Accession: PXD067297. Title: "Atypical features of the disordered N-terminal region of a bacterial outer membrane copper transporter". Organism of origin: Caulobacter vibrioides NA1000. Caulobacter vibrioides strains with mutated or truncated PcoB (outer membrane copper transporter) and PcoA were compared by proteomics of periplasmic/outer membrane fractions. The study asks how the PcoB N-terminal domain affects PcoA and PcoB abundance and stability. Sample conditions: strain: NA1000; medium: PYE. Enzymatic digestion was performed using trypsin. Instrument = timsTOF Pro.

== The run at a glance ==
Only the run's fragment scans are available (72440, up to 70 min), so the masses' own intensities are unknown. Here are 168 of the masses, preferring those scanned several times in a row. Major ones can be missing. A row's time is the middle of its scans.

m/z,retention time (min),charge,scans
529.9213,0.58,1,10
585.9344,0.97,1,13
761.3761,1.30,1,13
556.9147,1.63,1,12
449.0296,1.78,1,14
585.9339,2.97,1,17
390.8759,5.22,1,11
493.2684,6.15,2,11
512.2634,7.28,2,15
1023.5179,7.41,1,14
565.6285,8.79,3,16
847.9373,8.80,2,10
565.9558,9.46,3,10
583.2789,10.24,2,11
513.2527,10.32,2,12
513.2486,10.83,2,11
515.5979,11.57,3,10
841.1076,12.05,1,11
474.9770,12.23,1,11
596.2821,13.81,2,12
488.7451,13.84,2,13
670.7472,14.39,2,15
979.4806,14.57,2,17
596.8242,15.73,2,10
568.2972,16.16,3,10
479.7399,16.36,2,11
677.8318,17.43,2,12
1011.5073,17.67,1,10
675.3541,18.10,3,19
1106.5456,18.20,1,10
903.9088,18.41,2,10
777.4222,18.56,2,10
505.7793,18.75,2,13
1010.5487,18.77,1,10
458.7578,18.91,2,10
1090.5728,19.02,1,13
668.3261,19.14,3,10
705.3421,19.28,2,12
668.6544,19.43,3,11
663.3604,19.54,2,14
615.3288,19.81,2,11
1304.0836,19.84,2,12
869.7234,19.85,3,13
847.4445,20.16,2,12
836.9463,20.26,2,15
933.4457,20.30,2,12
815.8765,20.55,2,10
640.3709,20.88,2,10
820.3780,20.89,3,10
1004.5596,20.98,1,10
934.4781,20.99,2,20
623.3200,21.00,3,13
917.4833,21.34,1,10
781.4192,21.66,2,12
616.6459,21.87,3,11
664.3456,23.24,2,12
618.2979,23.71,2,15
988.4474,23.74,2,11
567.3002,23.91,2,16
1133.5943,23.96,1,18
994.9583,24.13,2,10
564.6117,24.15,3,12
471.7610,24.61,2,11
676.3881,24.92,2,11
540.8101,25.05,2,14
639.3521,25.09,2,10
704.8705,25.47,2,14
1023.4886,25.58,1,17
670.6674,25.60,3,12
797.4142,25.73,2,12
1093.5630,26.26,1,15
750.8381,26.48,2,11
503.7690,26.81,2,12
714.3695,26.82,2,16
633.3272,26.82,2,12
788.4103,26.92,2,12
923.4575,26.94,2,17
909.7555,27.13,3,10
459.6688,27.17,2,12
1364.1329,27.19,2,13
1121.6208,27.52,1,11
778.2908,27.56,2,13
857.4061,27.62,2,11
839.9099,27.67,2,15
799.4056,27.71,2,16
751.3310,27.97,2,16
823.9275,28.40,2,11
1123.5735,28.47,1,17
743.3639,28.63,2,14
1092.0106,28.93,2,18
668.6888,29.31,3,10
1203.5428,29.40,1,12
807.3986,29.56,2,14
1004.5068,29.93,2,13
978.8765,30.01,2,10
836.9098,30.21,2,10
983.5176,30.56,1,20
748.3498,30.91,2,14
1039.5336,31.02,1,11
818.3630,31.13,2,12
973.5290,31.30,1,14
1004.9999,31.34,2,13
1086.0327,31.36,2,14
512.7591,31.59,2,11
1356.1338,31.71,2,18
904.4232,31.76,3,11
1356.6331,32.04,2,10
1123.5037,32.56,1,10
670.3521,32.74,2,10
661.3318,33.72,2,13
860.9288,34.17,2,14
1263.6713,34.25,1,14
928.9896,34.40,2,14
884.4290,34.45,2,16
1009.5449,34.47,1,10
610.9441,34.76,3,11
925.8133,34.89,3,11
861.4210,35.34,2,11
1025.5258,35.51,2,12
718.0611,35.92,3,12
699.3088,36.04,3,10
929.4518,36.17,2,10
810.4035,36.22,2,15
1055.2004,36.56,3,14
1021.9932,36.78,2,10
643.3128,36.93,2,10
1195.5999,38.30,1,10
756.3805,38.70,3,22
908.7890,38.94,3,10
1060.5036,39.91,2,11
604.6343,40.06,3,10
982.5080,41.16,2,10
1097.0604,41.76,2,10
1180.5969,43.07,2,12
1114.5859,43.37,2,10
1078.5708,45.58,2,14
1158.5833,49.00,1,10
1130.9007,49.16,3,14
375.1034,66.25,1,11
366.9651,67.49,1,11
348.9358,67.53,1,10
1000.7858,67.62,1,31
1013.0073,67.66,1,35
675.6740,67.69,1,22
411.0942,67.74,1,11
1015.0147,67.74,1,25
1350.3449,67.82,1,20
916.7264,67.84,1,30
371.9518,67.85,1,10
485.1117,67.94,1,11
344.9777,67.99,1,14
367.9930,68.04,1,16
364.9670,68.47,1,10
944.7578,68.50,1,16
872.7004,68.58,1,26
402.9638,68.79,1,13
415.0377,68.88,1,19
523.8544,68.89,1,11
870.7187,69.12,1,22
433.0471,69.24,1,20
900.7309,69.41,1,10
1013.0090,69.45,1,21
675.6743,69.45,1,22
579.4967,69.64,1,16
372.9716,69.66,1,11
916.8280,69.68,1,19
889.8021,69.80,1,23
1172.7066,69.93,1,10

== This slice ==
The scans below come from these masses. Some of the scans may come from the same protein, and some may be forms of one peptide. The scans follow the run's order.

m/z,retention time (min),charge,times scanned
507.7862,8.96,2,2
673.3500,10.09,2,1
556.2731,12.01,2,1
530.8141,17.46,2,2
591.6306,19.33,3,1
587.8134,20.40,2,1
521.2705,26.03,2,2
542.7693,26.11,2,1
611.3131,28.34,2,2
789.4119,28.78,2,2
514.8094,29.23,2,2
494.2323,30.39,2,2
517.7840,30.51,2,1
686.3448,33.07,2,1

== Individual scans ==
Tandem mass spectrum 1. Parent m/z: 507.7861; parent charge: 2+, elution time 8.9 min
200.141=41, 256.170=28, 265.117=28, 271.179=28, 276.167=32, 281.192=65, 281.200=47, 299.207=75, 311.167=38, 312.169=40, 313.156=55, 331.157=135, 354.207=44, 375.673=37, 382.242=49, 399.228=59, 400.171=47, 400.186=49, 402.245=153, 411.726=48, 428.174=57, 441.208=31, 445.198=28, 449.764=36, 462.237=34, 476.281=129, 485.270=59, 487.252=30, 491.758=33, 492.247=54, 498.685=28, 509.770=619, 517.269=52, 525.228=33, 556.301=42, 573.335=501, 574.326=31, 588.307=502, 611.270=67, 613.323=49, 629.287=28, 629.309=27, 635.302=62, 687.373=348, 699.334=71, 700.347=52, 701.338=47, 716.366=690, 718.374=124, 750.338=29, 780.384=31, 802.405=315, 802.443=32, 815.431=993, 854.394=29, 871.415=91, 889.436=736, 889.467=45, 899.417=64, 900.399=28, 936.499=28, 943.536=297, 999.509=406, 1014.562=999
First choice: AKVQADVQR
Assignment confidence: 99%
Could also be: nothing close
From: Outer membrane protein assembly factor BamA (bamA, A0A0H3C9L0)
Matched peaks:
* 200.141 = b(2)
* 281.200 = b(3)-H2O
* 299.207 = b(3)
* 402.245 = y(3)
* 411.726 = b(8)-H2O²⁺
* 517.269 = y(4)
* 588.307 = y(5)
* 613.323 = b(6)
* 699.334 = y(6)-NH3
* 716.366 = y(6)
* 815.431 = y(7)
* 943.536 = y(8)
* 1014.562 = parent

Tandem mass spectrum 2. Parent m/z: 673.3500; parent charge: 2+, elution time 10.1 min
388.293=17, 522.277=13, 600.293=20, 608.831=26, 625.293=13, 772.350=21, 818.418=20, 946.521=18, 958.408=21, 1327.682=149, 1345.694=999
First choice: VNGEQLDSDKLK
Assignment confidence: 80%
Could also be: something else (20%)
From: M61 glycyl aminopeptidase (CCNA_03146, A0A0H3CCH2), if the peptide is right
Matched peaks:
* 388.293 = y(3)
* 600.293 = b(11)²⁺
* 946.521 = y(8)
* 958.408 = b(9)
* 1345.694 = parent

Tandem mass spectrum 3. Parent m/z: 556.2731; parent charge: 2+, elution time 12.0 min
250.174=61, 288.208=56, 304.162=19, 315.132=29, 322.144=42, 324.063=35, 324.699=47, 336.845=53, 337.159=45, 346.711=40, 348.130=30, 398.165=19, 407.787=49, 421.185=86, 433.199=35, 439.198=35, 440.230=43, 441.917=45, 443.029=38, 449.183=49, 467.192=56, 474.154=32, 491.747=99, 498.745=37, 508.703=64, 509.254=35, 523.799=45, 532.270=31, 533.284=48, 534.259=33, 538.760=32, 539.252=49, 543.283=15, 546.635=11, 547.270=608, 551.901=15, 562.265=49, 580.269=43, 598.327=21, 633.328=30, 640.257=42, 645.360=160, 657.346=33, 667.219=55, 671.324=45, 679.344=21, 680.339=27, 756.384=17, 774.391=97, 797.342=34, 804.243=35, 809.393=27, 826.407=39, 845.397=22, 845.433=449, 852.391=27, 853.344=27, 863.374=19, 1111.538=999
First choice: EHAELVEER
Assignment confidence: 99%
Could also be: nothing close
From: DNA topoisomerase 4 subunit A (parC, O54478)
Matched peaks:
* 304.162 = y(2)
* 433.199 = y(3)
* 449.183 = b(4)-H2O
* 467.192 = b(4)
* 491.747 = y(8)²⁺
* 532.270 = y(4)
* 547.270 = parent-H2O²⁺
* 562.265 = b(5)-H2O
* 580.269 = b(5)
* 645.360 = y(5)
* 679.344 = b(6)
* 756.384 = y(6)-H2O
* 774.391 = y(6)
* 845.433 = y(7)
* 1111.538 = parent

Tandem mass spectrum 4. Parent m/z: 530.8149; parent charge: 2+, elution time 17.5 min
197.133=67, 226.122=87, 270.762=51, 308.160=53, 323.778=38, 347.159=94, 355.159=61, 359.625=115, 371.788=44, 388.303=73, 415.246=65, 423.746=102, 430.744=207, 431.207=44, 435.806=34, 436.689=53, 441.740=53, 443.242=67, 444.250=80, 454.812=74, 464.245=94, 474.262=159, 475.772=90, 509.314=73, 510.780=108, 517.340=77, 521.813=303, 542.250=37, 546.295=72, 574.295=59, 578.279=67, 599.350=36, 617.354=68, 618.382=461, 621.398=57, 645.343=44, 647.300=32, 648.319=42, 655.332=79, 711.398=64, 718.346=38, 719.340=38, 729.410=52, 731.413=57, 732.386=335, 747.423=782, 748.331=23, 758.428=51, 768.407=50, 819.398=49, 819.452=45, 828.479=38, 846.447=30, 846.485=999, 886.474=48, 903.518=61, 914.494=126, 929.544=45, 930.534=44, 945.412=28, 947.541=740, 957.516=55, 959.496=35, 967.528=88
First choice: ITVETELKK
Assignment confidence: 99%
Could also be: nothing close
From: Outer membrane protein assembly factor BamA (bamA, A0A0H3C9L0)
Matched peaks:
* 423.746 = y(7)²⁺
* 443.242 = b(4)
* 517.340 = y(4)
* 521.813 = parent-H2O²⁺
* 618.382 = y(5)
* 655.332 = b(6)-H2O
* 729.410 = y(6)-H2O
* 747.423 = y(6)
* 768.407 = b(7)-H2O
* 828.479 = y(7)-H2O
* 846.485 = y(7)
* 929.544 = y(8)-H2O
* 947.541 = y(8)

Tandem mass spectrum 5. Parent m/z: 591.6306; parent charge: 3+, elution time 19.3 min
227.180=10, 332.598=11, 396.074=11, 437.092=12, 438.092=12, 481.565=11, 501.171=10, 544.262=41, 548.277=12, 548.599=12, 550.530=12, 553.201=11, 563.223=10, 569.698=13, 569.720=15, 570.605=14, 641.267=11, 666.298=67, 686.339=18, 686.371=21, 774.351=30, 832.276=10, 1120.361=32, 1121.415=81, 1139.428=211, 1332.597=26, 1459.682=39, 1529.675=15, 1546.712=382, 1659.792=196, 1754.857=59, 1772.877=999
First choice: ILSKEDYDRTETFR
Assignment confidence: 90%
Could also be: nothing close
From: Outer membrane protein assembly factor BamA (bamA, A0A0H3C9L0)
Matched peaks:
* 544.262 = y(8)²⁺
* 666.298 = y(10)²⁺
* 686.371 = b(6)
* 1459.682 = y(11)
* 1529.675 = y(12)-NH3
* 1546.712 = y(12)
* 1659.792 = y(13)
* 1772.877 = parent

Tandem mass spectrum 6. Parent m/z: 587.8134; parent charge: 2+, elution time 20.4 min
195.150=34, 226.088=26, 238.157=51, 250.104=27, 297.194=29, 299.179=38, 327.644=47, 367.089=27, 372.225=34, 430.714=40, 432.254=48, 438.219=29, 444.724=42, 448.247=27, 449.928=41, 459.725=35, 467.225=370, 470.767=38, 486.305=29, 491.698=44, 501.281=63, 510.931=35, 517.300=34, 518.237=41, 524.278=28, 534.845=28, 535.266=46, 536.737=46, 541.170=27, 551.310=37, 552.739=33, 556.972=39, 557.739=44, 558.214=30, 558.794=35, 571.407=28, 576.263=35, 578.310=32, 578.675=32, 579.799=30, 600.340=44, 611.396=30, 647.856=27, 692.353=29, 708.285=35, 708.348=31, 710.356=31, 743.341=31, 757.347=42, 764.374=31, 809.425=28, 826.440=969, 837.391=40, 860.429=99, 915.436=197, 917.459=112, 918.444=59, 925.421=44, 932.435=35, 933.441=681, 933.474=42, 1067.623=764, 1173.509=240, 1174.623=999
First choice: not identified

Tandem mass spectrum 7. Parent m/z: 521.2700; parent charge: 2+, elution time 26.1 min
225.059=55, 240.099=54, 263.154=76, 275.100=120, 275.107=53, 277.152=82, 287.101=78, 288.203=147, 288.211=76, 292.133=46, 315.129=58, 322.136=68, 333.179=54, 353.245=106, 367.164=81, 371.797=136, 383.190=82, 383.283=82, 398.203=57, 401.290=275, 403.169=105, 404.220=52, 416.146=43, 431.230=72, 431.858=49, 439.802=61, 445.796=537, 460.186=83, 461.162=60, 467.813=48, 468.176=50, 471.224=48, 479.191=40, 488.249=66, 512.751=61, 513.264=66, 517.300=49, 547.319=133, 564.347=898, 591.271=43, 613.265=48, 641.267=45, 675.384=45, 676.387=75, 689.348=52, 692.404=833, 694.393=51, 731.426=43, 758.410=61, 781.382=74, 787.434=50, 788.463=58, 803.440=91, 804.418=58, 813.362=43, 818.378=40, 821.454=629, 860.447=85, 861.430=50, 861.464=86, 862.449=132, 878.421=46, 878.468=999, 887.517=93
First choice: YGEQYLIR
Assignment confidence: 99%
Could also be: nothing close
From: Cobalt-zinc-cadmium resistance protein czcA (CCNA_02473, A0A0H3CC70)
Matched peaks:
* 277.152 = int(YL)
* 288.203 = y(2)
* 315.129 = int(GEQ)
* 322.136 = a(3)
* 401.290 = y(3)
* 431.230 = y(7)-NH3²⁺
* 460.186 = b(4)-H2O
* 461.162 = b(4)-NH3
* 512.751 = parent-NH3²⁺
* 547.319 = y(4)-NH3
* 564.347 = y(4)
* 641.267 = b(5)
* 675.384 = y(5)-NH3
* 692.404 = y(5)
* 803.440 = y(6)-H2O
* 804.418 = y(6)-NH3
* 821.454 = y(6)
* 860.447 = y(7)-H2O
* 861.430 = y(7)-NH3
* 878.468 = y(7)

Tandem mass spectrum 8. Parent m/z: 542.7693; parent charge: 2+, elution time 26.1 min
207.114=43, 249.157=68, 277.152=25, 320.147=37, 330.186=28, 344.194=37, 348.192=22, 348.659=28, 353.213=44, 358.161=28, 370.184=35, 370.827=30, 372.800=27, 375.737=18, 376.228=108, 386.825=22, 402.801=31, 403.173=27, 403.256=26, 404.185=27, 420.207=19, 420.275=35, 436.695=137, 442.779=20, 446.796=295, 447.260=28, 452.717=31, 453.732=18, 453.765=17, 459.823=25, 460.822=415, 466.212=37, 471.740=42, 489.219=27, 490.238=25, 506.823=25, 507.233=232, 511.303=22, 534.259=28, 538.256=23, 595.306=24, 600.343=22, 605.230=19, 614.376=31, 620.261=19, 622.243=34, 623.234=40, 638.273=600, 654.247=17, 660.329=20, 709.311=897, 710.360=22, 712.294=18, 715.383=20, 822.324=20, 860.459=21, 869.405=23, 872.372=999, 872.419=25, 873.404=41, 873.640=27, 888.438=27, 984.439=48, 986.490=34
First choice: VLYAMSNMR
Assignment confidence: 99%
Could also be: nothing close
From: DNA topoisomerase 4 subunit A (parC, O54478)
Matched peaks:
* 277.152 = int(LY)
* 348.192 = int(LYA)
* 376.228 = b(3)
* 403.173 = y(3)-NH3
* 420.207 = y(3)
* 436.695 = y(7)²⁺
* 447.260 = b(4)
* 489.219 = y(4)-H2O
* 507.233 = y(4)
* 534.259 = parent-NH3²⁺
* 620.261 = y(5)-H2O
* 638.273 = y(5)
* 709.311 = y(6)
* 872.372 = y(7)

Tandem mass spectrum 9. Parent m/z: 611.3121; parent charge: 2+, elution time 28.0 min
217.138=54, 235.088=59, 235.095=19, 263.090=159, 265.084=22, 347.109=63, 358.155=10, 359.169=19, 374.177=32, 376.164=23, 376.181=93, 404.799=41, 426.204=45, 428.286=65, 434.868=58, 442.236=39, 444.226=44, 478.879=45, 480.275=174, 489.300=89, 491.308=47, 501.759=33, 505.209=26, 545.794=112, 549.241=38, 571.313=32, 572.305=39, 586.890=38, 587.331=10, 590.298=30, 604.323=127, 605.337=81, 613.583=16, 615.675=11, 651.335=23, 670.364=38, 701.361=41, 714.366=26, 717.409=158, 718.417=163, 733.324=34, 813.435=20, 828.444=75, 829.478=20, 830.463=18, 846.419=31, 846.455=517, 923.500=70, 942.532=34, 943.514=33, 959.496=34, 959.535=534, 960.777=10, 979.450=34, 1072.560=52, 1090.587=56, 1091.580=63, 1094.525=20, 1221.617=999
First choice: MMIELDDKVK
Assignment confidence: 99%
Could also be: nothing close
From: DNA topoisomerase 4 subunit A (parC, O54478)
Matched peaks:
* 235.095 = a(2)
* 263.090 = b(2)
* 358.155 = b(3)-H2O
* 374.177 = int(MIE)
* 480.275 = y(8)²⁺
* 489.300 = y(4)
* 505.209 = b(4)
* 545.794 = y(9)²⁺
* 604.323 = y(5)
* 717.409 = y(6)
* 733.324 = b(6)
* 828.444 = y(7)-H2O
* 846.455 = y(7)
* 942.532 = y(8)-NH3
* 959.535 = y(8)
* 1072.560 = y(9)-H2O
* 1090.587 = y(9)
* 1091.580 = y(9) 13C
* 1221.617 = parent

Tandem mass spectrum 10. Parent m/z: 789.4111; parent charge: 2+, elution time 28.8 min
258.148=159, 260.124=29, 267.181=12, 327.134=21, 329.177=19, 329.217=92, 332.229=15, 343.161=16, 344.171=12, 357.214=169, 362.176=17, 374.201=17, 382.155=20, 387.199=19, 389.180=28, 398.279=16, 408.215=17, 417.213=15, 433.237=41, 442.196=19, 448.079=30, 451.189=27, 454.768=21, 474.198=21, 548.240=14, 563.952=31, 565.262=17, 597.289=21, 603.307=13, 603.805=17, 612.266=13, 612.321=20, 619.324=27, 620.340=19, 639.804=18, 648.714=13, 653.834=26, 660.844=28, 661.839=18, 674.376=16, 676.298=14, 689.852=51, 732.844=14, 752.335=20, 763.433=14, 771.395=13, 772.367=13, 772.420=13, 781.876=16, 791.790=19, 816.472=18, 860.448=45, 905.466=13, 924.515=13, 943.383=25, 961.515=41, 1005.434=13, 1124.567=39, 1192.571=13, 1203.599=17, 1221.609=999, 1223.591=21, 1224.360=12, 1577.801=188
First choice: TVGVPYTADQITNAK
Assignment confidence: 90%
Could also be: nothing close
From: Cytochrome cbb3 oxidase, cytochrome c subunit ccoO (ccoO, A0A0H3C6N3)
Matched peaks:
* 258.148 = b(3)
* 329.217 = a(4)
* 357.214 = b(4)
* 417.213 = int(GVPY)
* 433.237 = y(4)
* 548.240 = int(PYTAD)
* 660.844 = y(12)²⁺
* 674.376 = y(6)
* 676.298 = int(PYTADQ)
* 771.395 = b(8)-H2O
* 860.448 = y(8)
* 1124.567 = y(10)
* 1203.599 = y(11)-H2O
* 1221.609 = y(11)

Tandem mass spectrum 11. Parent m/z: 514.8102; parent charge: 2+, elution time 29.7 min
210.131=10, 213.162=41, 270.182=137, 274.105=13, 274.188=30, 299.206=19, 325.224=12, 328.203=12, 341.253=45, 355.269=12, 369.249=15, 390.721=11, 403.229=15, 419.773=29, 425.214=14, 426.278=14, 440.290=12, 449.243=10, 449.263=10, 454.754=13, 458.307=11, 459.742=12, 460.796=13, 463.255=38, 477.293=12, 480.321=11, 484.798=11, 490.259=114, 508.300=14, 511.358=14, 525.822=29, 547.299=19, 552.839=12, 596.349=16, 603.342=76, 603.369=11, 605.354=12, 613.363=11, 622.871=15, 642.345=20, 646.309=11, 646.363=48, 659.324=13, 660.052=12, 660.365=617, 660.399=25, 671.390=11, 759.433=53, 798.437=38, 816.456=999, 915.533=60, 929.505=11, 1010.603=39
First choice: LVGVGLSEVR
Assignment confidence: 99%
Could also be: nothing close
From: DNA topoisomerase 4 subunit A (parC, O54478)
Matched peaks:
* 213.162 = b(2)
* 270.182 = b(3)
* 274.188 = y(2)
* 341.253 = a(4)
* 369.249 = b(4)
* 403.229 = y(3)
* 426.278 = b(5)
* 449.263 = y(9)-H2O²⁺
* 490.259 = y(4)
* 603.342 = y(5)
* 642.345 = y(6)-H2O
* 660.365 = y(6)
* 759.433 = y(7)
* 798.437 = y(8)-H2O
* 816.456 = y(8)
* 915.533 = y(9)

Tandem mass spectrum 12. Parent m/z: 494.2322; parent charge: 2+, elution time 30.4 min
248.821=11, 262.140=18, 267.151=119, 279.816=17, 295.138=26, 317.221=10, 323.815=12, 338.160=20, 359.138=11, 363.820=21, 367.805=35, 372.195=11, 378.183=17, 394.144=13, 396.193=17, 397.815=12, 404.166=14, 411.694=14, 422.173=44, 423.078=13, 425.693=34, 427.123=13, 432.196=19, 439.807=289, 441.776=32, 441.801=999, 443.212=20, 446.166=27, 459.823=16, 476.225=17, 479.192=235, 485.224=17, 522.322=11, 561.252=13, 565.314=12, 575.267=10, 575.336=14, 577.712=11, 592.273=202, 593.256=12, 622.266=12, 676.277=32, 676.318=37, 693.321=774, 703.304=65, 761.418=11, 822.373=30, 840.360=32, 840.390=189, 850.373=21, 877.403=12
First choice: FFTLGC(+57.02)DK
Assignment confidence: 99%
Could also be: nothing close
From: DNA topoisomerase 4 subunit A (parC, O54478)
Matched peaks:
* 262.140 = y(2)
* 267.151 = a(2)
* 295.138 = b(2)
* 338.160 = y(6)-H2O²⁺
* 378.183 = b(3)-H2O
* 396.193 = b(3)
* 404.166 = y(3)-H2O
* 411.694 = y(7)-H2O²⁺
* 422.173 = y(3)
* 446.166 = int(LGC(+57.02)D)
* 479.192 = y(4)
* 485.224 = parent-H2O²⁺
* 592.273 = y(5)
* 693.321 = y(6)
* 822.373 = y(7)-H2O
* 840.390 = y(7)

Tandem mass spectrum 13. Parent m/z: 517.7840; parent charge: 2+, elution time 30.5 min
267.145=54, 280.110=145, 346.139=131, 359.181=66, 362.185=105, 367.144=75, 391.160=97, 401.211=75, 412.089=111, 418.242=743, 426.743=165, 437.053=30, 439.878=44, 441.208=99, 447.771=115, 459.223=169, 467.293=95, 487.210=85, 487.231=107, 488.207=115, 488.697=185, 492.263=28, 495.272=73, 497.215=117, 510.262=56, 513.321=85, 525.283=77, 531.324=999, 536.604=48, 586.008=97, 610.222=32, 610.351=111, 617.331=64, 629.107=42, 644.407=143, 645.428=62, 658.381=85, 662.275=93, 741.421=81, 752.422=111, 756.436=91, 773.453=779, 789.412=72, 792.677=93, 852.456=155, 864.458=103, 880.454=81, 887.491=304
First choice: FNELLSGVR
Assignment confidence: 99%
Could also be: nothing close
From: Cobalt-zinc-cadmium resistance protein czcA (CCNA_02473, A0A0H3CC70)
Matched peaks:
* 391.160 = b(3)
* 401.211 = y(4)-NH3
* 418.242 = y(4)
* 487.210 = b(4)-NH3
* 513.321 = y(5)-H2O
* 531.324 = y(5)
* 617.331 = b(5)
* 644.407 = y(6)
* 756.436 = y(7)-NH3
* 773.453 = y(7)
* 887.491 = y(8)

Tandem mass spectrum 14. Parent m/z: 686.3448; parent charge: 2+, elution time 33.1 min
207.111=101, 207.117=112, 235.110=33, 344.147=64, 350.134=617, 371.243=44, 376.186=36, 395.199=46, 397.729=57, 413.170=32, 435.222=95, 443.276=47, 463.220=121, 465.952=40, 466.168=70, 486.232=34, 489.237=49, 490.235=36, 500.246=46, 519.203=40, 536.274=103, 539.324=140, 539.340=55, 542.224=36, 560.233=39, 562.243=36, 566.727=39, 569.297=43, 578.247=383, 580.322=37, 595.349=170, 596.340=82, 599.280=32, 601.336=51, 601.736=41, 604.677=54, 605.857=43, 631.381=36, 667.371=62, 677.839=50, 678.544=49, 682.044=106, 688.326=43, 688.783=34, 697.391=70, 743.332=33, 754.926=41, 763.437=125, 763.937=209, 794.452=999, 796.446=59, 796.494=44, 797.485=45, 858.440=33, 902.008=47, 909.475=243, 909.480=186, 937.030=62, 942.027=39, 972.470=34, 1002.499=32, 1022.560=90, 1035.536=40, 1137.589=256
First choice: SFDLDPTGPAPVR
Assignment confidence: 99%
Could also be: nothing close
From: M61 glycyl aminopeptidase (CCNA_03146, A0A0H3CCH2)
Matched peaks:
* 207.111 = a(2)
* 235.110 = b(2)
* 344.147 = int(DLD)
* 350.134 = b(3)
* 371.243 = y(3)
* 376.186 = int(FDL)
* 397.729 = y(8)²⁺
* 435.222 = a(4)
* 463.220 = b(4)
* 539.324 = y(5)
* 560.233 = b(5)-H2O
* 569.297 = y(11)²⁺
* 578.247 = b(5)
* 677.839 = parent-NH3²⁺
* 697.391 = y(7)
* 794.452 = y(8)
* 909.480 = y(9)
* 1022.560 = y(10)
* 1137.589 = y(11)

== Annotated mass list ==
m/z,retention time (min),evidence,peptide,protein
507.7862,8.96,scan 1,AKVQADVQR,bamA
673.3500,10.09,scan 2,VNGEQLDSDKLK (uncertain),"M61 glycyl aminopeptidase (A0A0H3CCH2), if the peptide is right"
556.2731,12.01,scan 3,EHAELVEER,parC
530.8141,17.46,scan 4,ITVETELKK,bamA
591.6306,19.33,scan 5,ILSKEDYDRTETFR,bamA
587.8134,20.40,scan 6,not assigned,-
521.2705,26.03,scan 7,YGEQYLIR,Cobalt-zinc-cadmium resistance protein czcA (A0A0H3CC70)
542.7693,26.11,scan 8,VLYAMSNMR,parC
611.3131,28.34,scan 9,MMIELDDKVK,parC
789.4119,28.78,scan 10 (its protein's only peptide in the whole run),TVGVPYTADQITNAK,ccoO (rests on one peptide)
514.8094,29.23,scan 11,LVGVGLSEVR,parC
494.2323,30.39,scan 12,FFTLGC(+57.02)DK,parC
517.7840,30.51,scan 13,FNELLSGVR,Cobalt-zinc-cadmium resistance protein czcA (A0A0H3CC70)
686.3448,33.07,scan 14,SFDLDPTGPAPVR,M61 glycyl aminopeptidase (A0A0H3CCH2)

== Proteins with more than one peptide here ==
- Scans 1, 4 and 5: 3 peptides of Outer membrane protein assembly factor BamA (bamA, A0A0H3C9L0). These scans cover residues 143-151, 286-294 and 766-779 of its 787 residues.
- Scans 3, 8, 9, 11 and 12: 5 peptides of DNA topoisomerase 4 subunit A (parC, O54478). These scans cover residues 58-66, 451-459, 475-484, 581-588 and 601-610 of its 759 residues.
- Scans 7 and 13: 2 peptides of Cobalt-zinc-cadmium resistance protein czcA (CCNA_02473, A0A0H3CC70). These scans cover residues 246-253 and 687-695 of its 1057 residues.